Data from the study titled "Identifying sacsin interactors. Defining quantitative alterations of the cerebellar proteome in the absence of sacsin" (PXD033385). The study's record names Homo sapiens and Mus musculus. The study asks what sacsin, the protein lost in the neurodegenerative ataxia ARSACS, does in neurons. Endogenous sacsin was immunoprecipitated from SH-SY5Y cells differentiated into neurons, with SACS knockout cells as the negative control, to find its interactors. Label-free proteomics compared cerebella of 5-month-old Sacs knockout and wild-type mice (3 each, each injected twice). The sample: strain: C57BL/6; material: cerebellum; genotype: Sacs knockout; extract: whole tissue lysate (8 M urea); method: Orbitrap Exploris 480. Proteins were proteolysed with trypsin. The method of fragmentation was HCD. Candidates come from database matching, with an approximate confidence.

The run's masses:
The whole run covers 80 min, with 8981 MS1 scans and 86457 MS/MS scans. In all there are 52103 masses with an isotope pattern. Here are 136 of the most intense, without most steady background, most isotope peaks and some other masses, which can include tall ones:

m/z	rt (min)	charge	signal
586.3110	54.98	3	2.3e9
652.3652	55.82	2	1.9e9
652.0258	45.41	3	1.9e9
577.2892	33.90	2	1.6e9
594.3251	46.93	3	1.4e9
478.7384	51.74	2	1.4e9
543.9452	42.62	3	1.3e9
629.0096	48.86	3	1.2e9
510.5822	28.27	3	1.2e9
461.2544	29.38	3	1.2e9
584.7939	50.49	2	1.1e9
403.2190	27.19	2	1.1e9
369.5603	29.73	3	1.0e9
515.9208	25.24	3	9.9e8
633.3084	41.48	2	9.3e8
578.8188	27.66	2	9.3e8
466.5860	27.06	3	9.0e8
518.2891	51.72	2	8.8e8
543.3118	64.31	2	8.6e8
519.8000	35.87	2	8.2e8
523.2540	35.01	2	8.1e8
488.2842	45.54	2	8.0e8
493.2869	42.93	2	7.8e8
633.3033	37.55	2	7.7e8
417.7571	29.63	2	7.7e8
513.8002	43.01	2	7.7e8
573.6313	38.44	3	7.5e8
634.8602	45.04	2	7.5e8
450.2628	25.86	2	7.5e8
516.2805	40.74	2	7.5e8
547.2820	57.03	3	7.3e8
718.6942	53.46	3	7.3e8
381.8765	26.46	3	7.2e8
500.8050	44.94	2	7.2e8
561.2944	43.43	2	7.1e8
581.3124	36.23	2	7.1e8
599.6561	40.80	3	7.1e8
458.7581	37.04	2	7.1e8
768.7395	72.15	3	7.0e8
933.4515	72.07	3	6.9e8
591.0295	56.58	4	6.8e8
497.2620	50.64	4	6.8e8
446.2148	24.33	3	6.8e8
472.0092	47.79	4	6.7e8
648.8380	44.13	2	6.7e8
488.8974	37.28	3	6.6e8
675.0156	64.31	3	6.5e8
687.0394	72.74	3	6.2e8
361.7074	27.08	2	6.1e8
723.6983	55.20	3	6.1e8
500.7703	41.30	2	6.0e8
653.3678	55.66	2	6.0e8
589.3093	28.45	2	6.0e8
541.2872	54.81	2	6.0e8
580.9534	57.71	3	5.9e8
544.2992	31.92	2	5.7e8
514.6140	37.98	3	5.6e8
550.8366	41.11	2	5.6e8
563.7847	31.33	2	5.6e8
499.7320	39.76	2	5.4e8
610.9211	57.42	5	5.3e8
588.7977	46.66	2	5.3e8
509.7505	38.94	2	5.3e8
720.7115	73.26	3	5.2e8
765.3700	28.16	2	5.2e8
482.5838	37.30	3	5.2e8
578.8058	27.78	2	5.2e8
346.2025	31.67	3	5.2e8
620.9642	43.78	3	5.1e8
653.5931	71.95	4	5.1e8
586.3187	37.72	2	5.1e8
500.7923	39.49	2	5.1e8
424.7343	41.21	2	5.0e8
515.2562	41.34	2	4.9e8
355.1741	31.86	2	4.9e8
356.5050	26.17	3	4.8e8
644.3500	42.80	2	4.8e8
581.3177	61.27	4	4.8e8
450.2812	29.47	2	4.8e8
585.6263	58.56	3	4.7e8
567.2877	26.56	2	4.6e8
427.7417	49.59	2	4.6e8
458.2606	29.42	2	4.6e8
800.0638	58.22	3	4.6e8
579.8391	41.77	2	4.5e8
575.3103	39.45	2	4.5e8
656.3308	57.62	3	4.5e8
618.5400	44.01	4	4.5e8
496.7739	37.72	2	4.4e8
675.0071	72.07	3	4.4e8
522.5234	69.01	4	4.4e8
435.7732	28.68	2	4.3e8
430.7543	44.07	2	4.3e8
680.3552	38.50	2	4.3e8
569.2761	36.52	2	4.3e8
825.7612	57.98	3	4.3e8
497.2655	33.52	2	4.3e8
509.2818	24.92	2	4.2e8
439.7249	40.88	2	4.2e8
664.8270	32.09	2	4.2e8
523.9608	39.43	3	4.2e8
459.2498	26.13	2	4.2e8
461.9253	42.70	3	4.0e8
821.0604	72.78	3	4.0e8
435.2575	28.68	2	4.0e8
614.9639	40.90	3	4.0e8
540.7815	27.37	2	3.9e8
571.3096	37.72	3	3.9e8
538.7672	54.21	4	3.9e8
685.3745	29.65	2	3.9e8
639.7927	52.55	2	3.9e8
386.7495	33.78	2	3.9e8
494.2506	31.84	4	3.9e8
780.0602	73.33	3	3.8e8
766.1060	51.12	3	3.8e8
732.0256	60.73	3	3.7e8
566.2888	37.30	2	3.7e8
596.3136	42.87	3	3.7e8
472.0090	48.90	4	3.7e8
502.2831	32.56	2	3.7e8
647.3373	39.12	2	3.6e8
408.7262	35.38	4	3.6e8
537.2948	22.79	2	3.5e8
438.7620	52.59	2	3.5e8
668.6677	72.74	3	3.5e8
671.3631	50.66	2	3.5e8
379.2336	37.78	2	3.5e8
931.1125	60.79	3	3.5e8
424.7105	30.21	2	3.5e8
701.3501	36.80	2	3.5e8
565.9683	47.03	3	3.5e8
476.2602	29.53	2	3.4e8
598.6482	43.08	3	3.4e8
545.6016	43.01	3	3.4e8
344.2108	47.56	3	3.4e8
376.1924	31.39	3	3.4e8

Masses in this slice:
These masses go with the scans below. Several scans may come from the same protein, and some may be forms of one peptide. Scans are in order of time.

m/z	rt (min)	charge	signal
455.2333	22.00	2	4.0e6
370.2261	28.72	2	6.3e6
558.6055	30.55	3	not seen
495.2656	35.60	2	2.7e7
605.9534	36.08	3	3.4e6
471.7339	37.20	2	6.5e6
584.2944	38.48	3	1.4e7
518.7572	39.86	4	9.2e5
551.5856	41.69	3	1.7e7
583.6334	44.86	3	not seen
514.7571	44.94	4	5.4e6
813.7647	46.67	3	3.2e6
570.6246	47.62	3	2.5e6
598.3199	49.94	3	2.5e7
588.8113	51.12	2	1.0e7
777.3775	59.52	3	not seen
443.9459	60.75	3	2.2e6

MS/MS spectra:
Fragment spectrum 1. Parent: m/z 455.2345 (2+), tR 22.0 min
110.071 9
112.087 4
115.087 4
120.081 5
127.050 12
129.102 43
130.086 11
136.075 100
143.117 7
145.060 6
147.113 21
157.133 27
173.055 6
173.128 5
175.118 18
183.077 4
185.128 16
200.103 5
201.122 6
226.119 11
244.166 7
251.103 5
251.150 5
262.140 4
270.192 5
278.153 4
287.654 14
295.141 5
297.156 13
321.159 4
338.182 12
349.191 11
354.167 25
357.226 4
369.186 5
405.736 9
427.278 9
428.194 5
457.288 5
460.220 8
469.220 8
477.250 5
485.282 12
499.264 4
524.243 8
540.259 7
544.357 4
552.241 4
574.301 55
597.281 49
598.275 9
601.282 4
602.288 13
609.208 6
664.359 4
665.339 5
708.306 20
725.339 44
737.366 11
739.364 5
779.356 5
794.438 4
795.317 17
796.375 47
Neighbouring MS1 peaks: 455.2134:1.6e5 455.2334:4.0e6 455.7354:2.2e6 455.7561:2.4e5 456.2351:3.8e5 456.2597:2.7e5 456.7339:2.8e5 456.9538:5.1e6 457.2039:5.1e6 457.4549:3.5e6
Putative peptide: IAQGAMYR, secure, 99%
From: Annexin A6 (Anxa6, P14824)
Peak identities: 112.09 (R-NH3 immonium), 136.08 (Y immonium), 157.13 (a2), 175.12 (y1), 185.13 (b2), 200.10 (int(AQ)), 321.16 (y2-NH3), 338.18 (y2), 469.22 (y3), 540.26 (y4), 597.28 (y5), 708.31 (y6-NH3), 725.34 (y6), 779.36 (y7-NH3), 796.38 (y7)

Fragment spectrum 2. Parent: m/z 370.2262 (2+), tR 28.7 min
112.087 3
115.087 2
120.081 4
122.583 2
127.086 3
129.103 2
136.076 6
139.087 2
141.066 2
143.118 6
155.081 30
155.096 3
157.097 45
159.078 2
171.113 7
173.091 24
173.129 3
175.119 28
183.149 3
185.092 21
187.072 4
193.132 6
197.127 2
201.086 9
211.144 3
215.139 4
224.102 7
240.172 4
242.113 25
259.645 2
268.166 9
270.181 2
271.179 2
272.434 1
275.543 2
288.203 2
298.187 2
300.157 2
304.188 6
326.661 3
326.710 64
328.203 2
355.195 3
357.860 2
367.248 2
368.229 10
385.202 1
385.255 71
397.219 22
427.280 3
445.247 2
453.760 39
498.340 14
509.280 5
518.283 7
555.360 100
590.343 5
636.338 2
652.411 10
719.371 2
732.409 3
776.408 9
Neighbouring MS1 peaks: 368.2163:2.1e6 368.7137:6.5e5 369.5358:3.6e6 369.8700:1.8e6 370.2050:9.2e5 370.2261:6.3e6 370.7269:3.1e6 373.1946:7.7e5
Putative peptide: SPGLPIR, uncertain, 50% / SPGLPLR, uncertain, 50%
Leucine and isoleucine cannot be told apart here.
From: Liprin-alpha-3 (Ppfia3, P60469) (or a close relative)
Peak identities (first sequence): 112.09 (R-NH3 immonium), 127.09 (int(PG-CO)), 143.12 (int(GL-CO)), 155.08 (int(PG)), 157.10 (a2), 171.11 (int(GL)), 175.12 (y1), 183.15 (int(LP-CO)), 185.09 (b2), 211.14 (int(LP)), 224.10 (b3-H2O), 242.11 (b3), 268.17 (int(PGL)), 271.18 (y2-NH3), 288.20 (y2), 326.71 (y6++), 355.20 (b4), 368.23 (y3-NH3), 385.26 (y3), 498.34 (y4), 555.36 (y5), 652.41 (y6)

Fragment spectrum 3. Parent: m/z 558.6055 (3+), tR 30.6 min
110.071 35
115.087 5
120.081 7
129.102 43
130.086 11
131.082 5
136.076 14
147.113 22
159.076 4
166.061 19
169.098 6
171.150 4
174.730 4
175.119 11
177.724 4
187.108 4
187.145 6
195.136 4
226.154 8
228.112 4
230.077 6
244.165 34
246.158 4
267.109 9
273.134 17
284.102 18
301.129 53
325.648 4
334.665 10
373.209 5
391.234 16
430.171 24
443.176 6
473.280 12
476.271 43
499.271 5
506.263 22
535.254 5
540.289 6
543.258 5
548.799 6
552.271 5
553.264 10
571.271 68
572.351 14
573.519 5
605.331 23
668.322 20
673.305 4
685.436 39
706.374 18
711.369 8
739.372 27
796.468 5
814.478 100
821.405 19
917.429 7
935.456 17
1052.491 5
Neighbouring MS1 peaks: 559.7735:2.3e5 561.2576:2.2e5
Putative peptide: KPTEDPANDTVDFPK, secure, 99%
From: Catenin delta-1 (Ctnnd1, P30999)
Peak identities: 120.08 (F immonium), 129.10 (y1-H2O), 130.09 (y1-NH3), 147.11 (y1), 226.15 (b2), 244.17 (y2), 334.67 (b6++), 391.23 (y3), 443.18 (int(PTED)), 506.26 (y4), 552.27 (y10++), 553.26 (b5-H2O), 571.27 (b5), 605.33 (y5), 668.32 (b6), 706.37 (y6), 821.41 (y7), 917.43 (y8-H2O), 935.46 (y8)

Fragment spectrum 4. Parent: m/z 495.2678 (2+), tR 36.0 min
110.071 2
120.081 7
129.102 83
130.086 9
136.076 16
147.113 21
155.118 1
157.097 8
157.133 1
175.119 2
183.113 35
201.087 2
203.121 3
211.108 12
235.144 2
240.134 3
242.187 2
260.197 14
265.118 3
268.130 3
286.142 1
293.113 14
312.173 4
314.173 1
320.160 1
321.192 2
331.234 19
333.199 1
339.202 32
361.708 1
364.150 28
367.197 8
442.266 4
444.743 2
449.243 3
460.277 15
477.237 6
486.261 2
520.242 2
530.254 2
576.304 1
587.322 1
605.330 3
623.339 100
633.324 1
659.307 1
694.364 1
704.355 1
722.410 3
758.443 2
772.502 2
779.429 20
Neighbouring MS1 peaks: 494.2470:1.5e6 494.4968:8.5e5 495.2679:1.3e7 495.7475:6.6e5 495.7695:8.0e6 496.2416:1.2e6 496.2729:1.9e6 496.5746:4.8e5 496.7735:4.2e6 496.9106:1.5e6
Putative peptide: (pyro)-EVGVYEALK, favoured, 75%
From: Malate dehydrogenase, cytoplasmic (Mdh1, P14152), if the peptide is right
Peak identities: 129.10 (y1-H2O), 130.09 (y1-NH3), 136.08 (Y immonium), 147.11 (y1), 157.10 (int(VG)), 183.11 (a2), 201.09 (int(EA)), 211.11 (b2), 240.13 (a3), 242.19 (y2-H2O), 260.20 (y2), 265.12 (int(YE-CO)), 268.13 (b3), 293.11 (int(YE)), 312.17 (y5++), 314.17 (int(EAL)), 320.16 (int(GVY)), 331.23 (y3), 339.20 (a4), 361.71 (y6++), 364.15 (int(YEA)), 367.20 (b4), 442.27 (y4-H2O), 460.28 (y4), 477.24 (int(YEAL)), 486.26 (parent-H2O++), 605.33 (y5-H2O), 623.34 (y5), 659.31 (b6), 722.41 (y6), 779.43 (y7)

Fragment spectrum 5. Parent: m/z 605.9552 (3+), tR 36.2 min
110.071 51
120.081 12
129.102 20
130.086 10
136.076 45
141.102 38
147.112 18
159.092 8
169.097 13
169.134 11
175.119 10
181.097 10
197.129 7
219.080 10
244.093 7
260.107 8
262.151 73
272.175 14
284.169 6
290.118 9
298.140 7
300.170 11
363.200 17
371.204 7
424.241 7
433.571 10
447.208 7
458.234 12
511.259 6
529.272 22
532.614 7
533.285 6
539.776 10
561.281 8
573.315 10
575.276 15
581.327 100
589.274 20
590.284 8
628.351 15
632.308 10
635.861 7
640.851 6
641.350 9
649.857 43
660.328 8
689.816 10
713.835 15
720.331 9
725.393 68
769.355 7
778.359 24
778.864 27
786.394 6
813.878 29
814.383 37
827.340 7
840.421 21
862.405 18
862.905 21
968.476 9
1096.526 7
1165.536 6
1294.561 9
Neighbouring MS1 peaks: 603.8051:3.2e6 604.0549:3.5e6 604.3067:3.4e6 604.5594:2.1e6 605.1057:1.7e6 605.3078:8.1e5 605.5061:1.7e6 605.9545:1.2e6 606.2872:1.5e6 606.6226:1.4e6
Putative peptide: LWM(ox)AAMQQDPVASSHK, probable, 95%
From: Glutathione S-transferase omega-1 (Gsto1, O09131)
Peak identities: 110.07 (H immonium), 129.10 (y1-H2O), 130.09 (y1-NH3), 147.11 (y1), 159.09 (W immonium), 272.18 (a2), 284.17 (y2), 290.12 (int(M(ox)AA)), 300.17 (b2), 363.20 (y7++), 371.20 (y3), 447.21 (b3), 458.23 (y4), 511.26 (y5-H2O), 529.27 (y5), 561.28 (a5), 589.27 (b5), 628.35 (y6), 720.33 (b6), 725.39 (y7), 840.42 (y8), 968.48 (y9), 1096.53 (y10)

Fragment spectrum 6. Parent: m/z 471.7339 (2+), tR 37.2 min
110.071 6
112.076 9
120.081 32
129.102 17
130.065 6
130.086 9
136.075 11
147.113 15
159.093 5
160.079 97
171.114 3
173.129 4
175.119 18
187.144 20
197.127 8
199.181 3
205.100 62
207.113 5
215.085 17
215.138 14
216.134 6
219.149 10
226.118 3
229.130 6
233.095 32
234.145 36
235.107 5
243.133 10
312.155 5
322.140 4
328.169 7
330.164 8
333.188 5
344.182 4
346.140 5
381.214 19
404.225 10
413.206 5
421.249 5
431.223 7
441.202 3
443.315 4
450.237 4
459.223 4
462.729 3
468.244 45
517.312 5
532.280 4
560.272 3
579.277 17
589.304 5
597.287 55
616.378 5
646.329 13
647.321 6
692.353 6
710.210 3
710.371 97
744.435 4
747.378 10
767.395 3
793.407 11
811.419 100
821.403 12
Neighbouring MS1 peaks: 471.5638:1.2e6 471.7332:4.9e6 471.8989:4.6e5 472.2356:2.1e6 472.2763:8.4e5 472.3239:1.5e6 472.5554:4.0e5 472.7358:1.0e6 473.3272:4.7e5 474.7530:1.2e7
Putative peptide: MTLESFSK, secure, 99%
From: Glutathione S-transferase omega-1 (Gsto1, O09131)
Peak identities: 120.08 (F immonium), 129.10 (y1-H2O), 130.09 (y1-NH3), 147.11 (y1), 187.14 (int(TL-CO)), 197.13 (int(TL-H2O)), 205.10 (a2), 207.11 (int(SF-CO)), 215.09 (b2-H2O), 215.14 (int(TL)), 216.13 (y2-H2O), 233.10 (b2), 234.15 (y2), 235.11 (int(SF)), 243.13 (int(LE)), 312.16 (int(LES-H2O)), 322.14 (int(SFS)), 328.17 (b3-H2O), 330.16 (int(LES)), 344.18 (int(TLE)), 381.21 (y3), 450.24 (y4-H2O), 462.73 (parent-H2O++), 468.24 (y4), 579.28 (y5-H2O), 597.29 (y5), 710.37 (y6), 793.41 (y7-H2O), 811.42 (y7)

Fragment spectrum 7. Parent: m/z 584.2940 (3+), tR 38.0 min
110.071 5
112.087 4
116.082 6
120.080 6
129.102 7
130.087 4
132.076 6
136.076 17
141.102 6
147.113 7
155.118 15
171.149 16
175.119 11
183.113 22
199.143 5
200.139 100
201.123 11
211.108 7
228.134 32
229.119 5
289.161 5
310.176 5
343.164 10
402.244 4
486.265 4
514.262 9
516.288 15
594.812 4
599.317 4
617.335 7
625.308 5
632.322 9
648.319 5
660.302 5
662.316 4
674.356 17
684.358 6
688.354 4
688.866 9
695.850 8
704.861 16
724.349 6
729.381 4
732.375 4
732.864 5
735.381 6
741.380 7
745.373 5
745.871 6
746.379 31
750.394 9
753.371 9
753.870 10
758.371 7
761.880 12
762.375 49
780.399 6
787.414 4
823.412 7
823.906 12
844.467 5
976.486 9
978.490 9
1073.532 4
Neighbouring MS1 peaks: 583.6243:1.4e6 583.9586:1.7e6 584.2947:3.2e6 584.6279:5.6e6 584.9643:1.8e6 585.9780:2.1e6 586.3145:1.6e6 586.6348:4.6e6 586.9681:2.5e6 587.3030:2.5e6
Putative peptide: GGLDLTTQSLTVETC(cam)R, outside chance, 30%
From: Leucine-rich repeat-containing protein 45 (Lrrc45, Q8CIM1), if the peptide is right
Peak identities: 112.09 (R-NH3 immonium), 175.12 (y1), 200.14 (a3), 228.13 (b3), 343.16 (b4), 648.32 (y11++), 695.85 (y12-H2O++), 704.86 (y12++), 753.37 (y13-H2O++), 753.87 (y13-NH3++), 762.38 (y13++)

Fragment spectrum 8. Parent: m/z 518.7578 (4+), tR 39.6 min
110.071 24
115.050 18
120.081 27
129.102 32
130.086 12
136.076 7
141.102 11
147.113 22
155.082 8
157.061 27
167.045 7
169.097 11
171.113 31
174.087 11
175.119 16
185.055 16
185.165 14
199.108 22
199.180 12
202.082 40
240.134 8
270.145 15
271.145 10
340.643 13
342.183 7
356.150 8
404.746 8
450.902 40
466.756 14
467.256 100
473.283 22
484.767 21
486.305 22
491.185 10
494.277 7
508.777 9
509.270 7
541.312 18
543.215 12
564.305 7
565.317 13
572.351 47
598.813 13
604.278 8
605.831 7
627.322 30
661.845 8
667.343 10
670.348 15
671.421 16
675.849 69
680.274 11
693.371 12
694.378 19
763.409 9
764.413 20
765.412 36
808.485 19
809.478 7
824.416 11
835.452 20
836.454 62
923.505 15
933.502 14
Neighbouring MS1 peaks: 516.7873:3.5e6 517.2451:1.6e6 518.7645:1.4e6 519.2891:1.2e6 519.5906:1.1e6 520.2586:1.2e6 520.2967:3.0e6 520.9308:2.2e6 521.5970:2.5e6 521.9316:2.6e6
Putative peptide: QM(ox)SQLEEELGTAHRELGK, probable, 90%
From: Liprin-alpha-3 (Ppfia3, P60469)
Peak identities: 110.07 (H immonium), 129.10 (y1-H2O), 130.09 (y1-NH3), 147.11 (y1), 484.77 (y9++), 491.19 (b4), 541.31 (y10++), 604.28 (b5), 605.83 (y11++), 661.85 (y12-NH3++), 670.35 (y12++)
Likely interfering peptide: SNPGSWDHVVGQIR [z=3] - 175.12 (y1), 202.08 (b2), 473.28 (y4), 572.35 (y5), 671.42 (y6), 923.51 (y8)

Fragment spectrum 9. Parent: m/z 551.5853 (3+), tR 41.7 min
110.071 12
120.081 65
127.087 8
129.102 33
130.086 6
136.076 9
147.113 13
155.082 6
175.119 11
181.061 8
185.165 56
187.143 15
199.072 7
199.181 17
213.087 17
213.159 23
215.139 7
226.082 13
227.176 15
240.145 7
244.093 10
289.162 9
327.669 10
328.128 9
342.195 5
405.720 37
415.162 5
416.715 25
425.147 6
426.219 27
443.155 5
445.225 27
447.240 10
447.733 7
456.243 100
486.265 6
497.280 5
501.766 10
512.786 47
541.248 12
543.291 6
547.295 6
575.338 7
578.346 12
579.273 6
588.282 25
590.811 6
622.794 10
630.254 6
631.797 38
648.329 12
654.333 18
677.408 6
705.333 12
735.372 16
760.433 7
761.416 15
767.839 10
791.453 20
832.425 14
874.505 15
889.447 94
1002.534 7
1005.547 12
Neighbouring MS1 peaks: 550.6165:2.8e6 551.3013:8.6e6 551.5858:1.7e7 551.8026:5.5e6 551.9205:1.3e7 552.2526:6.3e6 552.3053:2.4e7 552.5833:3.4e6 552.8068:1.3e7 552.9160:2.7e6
Putative peptide: ENFSC(triox)LTRLDHNR, probable, 90%
From: Malate dehydrogenase, cytoplasmic (Mdh1, P14152)
Peak identities: 110.07 (H immonium), 120.08 (F immonium), 175.12 (y1), 187.14 (int(LT-CO)), 215.14 (int(LT)), 226.08 (b2-H2O), 244.09 (b2), 289.16 (y2), 327.67 (y5++), 405.72 (y6++), 426.22 (y3), 447.24 (y7-H2O++), 447.73 (y7-NH3++), 456.24 (y7++), 486.27 (int(TRLD)), 512.79 (y8++), 541.25 (y4), 579.27 (y9-H2O++), 588.28 (y9++), 622.79 (y10-H2O++), 631.80 (y10++), 654.33 (y5), 705.33 (y11++)

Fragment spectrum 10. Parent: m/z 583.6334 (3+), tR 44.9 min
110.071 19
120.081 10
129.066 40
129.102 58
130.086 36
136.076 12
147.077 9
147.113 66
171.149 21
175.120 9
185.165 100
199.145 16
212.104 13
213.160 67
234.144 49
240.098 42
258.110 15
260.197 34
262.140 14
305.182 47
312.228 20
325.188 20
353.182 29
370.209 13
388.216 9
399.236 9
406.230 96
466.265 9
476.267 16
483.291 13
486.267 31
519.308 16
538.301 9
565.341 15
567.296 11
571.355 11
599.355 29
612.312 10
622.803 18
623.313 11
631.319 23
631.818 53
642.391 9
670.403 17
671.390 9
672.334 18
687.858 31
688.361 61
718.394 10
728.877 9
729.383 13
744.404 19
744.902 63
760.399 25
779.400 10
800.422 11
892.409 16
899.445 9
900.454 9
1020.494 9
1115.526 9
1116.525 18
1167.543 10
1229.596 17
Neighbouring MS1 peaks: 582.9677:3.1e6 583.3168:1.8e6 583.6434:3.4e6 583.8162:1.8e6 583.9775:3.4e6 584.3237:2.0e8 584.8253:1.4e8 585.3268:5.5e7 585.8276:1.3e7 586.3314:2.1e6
Putative peptide: VIVVGNPANTNC(triox)LTASK, favoured, 80%
From: Malate dehydrogenase, cytoplasmic (Mdh1, P14152), if the peptide is right
Peak identities: 129.10 (y1-H2O), 130.09 (y1-NH3), 147.11 (y1), 185.17 (a2), 213.16 (b2), 234.14 (y2), 305.18 (y3), 312.23 (b3), 370.21 (int(VVGN)), 388.22 (y4-H2O), 406.23 (y4), 519.31 (y5)

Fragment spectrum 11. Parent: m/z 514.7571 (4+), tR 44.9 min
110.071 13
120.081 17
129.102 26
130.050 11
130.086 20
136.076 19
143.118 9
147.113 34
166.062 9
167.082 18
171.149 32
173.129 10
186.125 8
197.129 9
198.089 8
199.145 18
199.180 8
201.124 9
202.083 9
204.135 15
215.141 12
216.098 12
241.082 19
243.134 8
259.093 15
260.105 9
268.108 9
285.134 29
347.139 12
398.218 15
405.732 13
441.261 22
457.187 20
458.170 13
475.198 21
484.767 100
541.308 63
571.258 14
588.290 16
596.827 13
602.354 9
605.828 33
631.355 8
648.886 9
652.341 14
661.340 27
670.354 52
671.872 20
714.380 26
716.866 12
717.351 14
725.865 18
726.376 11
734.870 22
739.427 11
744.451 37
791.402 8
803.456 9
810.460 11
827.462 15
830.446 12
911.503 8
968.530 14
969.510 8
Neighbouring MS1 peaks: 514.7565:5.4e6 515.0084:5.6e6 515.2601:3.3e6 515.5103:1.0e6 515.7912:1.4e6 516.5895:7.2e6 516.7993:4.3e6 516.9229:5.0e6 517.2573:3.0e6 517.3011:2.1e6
Compared with scan 8, this peptide measures about 16.00 Da lighter. Shared peaks include scan 8's y1, y9++, y10++, y11++ and y12++. Shifted by that mass: that scan's b5 to 588.29.
Putative peptide: QMSQLEEELGTAHRELGK, secure, 99%
From: Liprin-alpha-3 (Ppfia3, P60469)
Peak identities: 110.07 (H immonium), 129.10 (y1-H2O), 130.09 (y1-NH3), 147.11 (y1), 186.13 (y2-H2O), 198.09 (int(SQ-H2O)), 204.14 (y2), 215.14 (int(LE-CO)), 216.10 (int(SQ)), 241.08 (int(EE-H2O)), 243.13 (int(LE)), 259.09 (int(EE)), 260.11 (b2), 347.14 (b3), 405.73 (y7++), 457.19 (b4-H2O), 458.17 (b4-NH3), 475.20 (b4), 484.77 (y9++), 541.31 (y10++), 571.26 (b5-NH3), 588.29 (b5), 596.83 (y11-H2O++), 602.35 (y5), 605.83 (y11++), 661.34 (y12-H2O++), 670.35 (y12++), 725.87 (y13-H2O++), 734.87 (y13++), 739.43 (y6), 791.40 (y14++), 810.46 (y7), 911.50 (y8), 968.53 (y9)

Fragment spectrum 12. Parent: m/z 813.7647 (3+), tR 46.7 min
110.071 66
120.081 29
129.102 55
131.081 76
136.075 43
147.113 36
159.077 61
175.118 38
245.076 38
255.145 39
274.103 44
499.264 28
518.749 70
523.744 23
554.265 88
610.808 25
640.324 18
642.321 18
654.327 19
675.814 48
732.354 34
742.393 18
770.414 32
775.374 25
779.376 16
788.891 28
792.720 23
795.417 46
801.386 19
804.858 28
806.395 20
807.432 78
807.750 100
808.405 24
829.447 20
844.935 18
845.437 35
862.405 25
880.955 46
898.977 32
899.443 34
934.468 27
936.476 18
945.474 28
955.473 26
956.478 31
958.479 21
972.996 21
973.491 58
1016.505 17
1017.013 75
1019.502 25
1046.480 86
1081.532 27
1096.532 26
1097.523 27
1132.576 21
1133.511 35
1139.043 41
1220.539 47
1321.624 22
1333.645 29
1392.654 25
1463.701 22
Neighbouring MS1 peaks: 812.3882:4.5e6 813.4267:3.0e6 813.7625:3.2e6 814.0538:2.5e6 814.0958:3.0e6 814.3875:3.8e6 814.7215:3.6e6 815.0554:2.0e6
Putative peptide: EQIRDLAERNAALEQENGLLR with an M+1 precursor, probable, 85%
From: TSC22 domain family protein 4 (Tsc22d4, Q9EQN3)
Peak identities: 175.12 (y1), 255.15 (b4-H2O++), 640.32 (b11-NH3++), 642.32 (b5), 742.39 (y13++), 770.41 (y20+++), 807.43 (parent-H2O+++), 807.75 (parent-NH3+++), 829.45 (y7), 898.98 (y16++), 955.47 (b8), 956.48 (y17++), 958.48 (y8), 1019.50 (b18++), 1132.58 (b20++)

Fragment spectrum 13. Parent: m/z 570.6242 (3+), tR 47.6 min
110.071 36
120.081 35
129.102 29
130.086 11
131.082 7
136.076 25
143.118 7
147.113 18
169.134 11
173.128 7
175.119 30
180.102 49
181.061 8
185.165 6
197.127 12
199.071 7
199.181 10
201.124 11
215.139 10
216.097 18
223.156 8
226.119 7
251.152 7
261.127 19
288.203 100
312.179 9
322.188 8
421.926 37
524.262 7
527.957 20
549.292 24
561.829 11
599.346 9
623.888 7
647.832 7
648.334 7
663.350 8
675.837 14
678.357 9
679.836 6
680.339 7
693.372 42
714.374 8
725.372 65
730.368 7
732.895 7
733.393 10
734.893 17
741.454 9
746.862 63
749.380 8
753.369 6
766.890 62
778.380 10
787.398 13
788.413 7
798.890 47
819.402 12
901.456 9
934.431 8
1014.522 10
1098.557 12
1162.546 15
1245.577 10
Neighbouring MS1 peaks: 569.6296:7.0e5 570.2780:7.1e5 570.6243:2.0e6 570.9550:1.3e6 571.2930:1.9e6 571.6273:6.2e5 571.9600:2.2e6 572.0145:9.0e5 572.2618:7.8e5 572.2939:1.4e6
Putative peptide: IM(ox)VSRSELDM(ox)LDIR, secure, 99%
From: Annexin A6 (Anxa6, P14824)
Peak identities: 175.12 (y1), 197.13 (b2-CH4SO), 261.13 (b2), 288.20 (y2), 524.26 (b9++), 549.29 (parent-CH4SO+++), 663.35 (y5), 675.84 (y11++), 693.37 (y12-CH4SO++), 714.37 (y6-CH4SO), 725.37 (y12++), 766.89 (y13-CH4SO++), 778.38 (y6), 798.89 (y13++), 819.40 (b7)

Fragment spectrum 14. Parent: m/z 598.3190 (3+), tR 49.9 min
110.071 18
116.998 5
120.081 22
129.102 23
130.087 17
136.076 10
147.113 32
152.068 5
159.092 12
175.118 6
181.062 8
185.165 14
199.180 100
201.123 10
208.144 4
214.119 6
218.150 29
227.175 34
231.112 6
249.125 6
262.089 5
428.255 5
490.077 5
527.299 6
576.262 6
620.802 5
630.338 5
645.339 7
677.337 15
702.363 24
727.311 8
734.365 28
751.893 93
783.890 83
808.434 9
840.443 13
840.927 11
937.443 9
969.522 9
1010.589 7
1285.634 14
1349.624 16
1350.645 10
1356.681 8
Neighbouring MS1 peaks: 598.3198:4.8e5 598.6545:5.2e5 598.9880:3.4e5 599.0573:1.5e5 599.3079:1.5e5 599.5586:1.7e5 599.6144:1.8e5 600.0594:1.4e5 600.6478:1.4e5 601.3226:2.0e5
Putative peptide: LIVNLM(ox)RPLAYC(cam)DAK, secure, 99%
From: Annexin A6 (Anxa6, P14824)
Peak identities: 129.10 (y1-H2O), 130.09 (y1-NH3), 136.08 (Y immonium), 147.11 (y1), 199.18 (a2), 201.12 (y2-NH3), 214.12 (int(VN)), 218.15 (y2), 227.18 (b2), 620.80 (y10++), 645.34 (y11-CH4SO++), 677.34 (y11++), 702.36 (y12-CH4SO++), 727.31 (y6), 734.37 (y12++), 751.89 (y13-CH4SO++), 783.89 (y13++), 808.43 (y14-CH4SO++), 840.44 (y14++), 937.44 (y8)

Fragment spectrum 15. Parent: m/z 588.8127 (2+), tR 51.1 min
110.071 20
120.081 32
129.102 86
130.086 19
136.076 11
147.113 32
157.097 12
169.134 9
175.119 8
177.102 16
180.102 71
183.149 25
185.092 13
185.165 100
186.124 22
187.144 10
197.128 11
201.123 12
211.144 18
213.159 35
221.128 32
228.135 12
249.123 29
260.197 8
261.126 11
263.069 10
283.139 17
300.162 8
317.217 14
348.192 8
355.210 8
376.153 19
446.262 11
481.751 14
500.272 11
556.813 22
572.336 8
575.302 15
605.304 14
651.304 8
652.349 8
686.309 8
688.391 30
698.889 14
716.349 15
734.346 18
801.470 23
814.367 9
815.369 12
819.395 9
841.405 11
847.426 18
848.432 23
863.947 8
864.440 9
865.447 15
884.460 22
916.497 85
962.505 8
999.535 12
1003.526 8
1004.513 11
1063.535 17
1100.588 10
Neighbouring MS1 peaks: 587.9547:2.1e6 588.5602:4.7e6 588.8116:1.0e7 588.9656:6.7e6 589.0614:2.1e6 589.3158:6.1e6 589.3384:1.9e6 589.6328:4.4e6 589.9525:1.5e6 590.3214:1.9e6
Putative peptide: LM(ox)DLLEEGLK, secure, 99%
From: Arginine--tRNA ligase, cytoplasmic (Rars1, Q9D0I9)
Peak identities: 129.10 (y1-H2O), 130.09 (y1-NH3), 147.11 (y1), 197.13 (b2-CH4SO), 260.20 (y2), 261.13 (b2), 317.22 (y3), 376.15 (b3), 446.26 (y4), 556.81 (parent-CH4SO++), 575.30 (y5), 688.39 (y6), 801.47 (y7), 916.50 (y8), 999.54 (y9-CH4SO), 1063.54 (y9)
Likely interfering peptide: SPSAEDVAGVLESYHAK [z=3] - 185.09 (b2), 355.21 (y3), 605.30 (y5), 734.35 (y6), 847.43 (y7), 1003.53 (y9)

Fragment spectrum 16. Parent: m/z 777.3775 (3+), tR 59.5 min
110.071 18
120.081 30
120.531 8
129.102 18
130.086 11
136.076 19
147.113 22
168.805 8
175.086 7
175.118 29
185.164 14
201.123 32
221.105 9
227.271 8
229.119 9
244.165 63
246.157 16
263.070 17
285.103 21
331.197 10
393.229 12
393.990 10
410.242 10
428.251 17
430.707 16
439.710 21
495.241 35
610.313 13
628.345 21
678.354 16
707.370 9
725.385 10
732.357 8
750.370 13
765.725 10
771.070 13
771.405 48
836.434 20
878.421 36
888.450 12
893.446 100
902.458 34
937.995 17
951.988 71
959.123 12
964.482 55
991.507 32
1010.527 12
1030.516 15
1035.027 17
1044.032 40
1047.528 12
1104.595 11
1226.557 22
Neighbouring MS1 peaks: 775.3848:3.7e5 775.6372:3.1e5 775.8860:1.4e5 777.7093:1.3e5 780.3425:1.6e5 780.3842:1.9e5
Putative peptide: M(ox)HPLPGTQLLDM(ox)AGGTGDIAFR, secure, 99%
From: 2-methoxy-6-polyprenyl-1,4-benzoquinol methylase, mitochondrial (Coq5, Q9CXI0)
Peak identities: 110.07 (H immonium), 120.08 (F immonium), 175.12 (y1), 201.12 (int(LD-CO)), 221.11 (b2-CH4SO), 229.12 (int(LD)), 263.07 (int(DM(ox))), 285.10 (b2), 393.23 (y3), 430.71 (b8-H2O++), 439.71 (b8++), 495.24 (b4), 610.31 (b11++), 678.35 (y6), 732.36 (b7-H2O), 750.37 (b7), 836.43 (y8), 878.42 (b8), 893.45 (y9), 964.48 (y10), 991.51 (b9), 1047.53 (y11-CH4SO), 1104.60 (b10), 1226.56 (y12)

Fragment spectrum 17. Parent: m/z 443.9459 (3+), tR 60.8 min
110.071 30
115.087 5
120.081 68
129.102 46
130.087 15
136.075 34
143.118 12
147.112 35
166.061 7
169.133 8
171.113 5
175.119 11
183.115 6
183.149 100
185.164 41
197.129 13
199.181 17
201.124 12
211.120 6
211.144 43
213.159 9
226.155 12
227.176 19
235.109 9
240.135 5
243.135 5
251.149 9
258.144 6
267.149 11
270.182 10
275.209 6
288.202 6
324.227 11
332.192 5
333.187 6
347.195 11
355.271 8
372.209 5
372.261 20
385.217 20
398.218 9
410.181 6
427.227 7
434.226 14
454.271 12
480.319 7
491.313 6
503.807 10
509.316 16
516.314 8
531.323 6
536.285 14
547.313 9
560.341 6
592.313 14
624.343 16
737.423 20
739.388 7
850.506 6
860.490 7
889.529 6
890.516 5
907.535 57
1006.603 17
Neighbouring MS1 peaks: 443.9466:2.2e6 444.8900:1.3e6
Putative peptide: PILVGLLDHPKK, secure, 99%
From: Catenin delta-1 (Ctnnd1, P30999)
Peak identities: 110.07 (H immonium), 129.10 (y1-H2O), 130.09 (y1-NH3), 143.12 (int(GL-CO)), 147.11 (y1), 171.11 (int(GL)), 183.15 (a2), 185.16 (int(LV-CO)), 199.18 (int(IL-CO)), 211.14 (b2), 213.16 (int(LV)), 226.16 (int(PK)), 227.18 (int(IL)), 270.18 (int(LVG)), 275.21 (y2), 324.23 (b3), 372.26 (y3), 454.27 (y8++), 480.32 (b5), 503.81 (y9++), 509.32 (y4), 560.34 (y10++), 624.34 (y5), 737.42 (y6), 850.51 (y7), 889.53 (y8-H2O), 890.52 (y8-NH3), 907.54 (y8), 1006.60 (y9)

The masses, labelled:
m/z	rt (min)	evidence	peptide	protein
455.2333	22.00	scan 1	IAQGAMYR	Anxa6
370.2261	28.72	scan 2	SPGLPIR (I or L uncertain)	Ppfia3 (or a close relative)
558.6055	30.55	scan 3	KPTEDPANDTVDFPK	Ctnnd1
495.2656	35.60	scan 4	(pyro)-EVGVYEALK (uncertain)	Mdh1, if the peptide is right
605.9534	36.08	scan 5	LWM(ox)AAMQQDPVASSHK	Gsto1
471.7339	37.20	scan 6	MTLESFSK	Gsto1
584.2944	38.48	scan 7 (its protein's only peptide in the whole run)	GGLDLTTQSLTVETC(cam)R (only a guess)	Lrrc45, if the peptide is right (rests on one peptide)
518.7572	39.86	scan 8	QM(ox)SQLEEELGTAHRELGK	Ppfia3
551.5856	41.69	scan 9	ENFSC(triox)LTRLDHNR	Mdh1
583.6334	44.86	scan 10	VIVVGNPANTNC(triox)LTASK (uncertain)	Mdh1, if the peptide is right
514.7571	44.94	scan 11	QMSQLEEELGTAHRELGK	Ppfia3
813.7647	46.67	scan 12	EQIRDLAERNAALEQENGLLR with an M+1 precursor	Tsc22d4
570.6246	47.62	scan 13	IM(ox)VSRSELDM(ox)LDIR	Anxa6
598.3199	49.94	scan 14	LIVNLM(ox)RPLAYC(cam)DAK	Anxa6
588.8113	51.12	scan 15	LM(ox)DLLEEGLK	Rars1
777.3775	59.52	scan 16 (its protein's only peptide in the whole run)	M(ox)HPLPGTQLLDM(ox)AGGTGDIAFR	Coq5 (rests on one peptide)
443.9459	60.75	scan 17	PILVGLLDHPKK	Ctnnd1

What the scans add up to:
- Scans 1, 13 and 14: 3 peptides of Annexin A6 (Anxa6, P14824). These scans cover residues 4-11, 85-99 and 277-290 of its 673 residues.
- Scans 2, 8 and 11: 2 peptides of Liprin-alpha-3 (Ppfia3, P60469). These scans cover residues 262-279 and 1164-1170 of its 1194 residues. 1 of the peptides could also come from a close relative.
- Scans 3 and 17: 2 peptides of Catenin delta-1 (Ctnnd1, P30999). These scans cover residues 411-422 and 634-648 of its 938 residues.
- Scans 5 and 6: 2 peptides of Glutathione S-transferase omega-1 (Gsto1, O09131). These scans cover residues 115-122 and 200-215 of its 240 residues.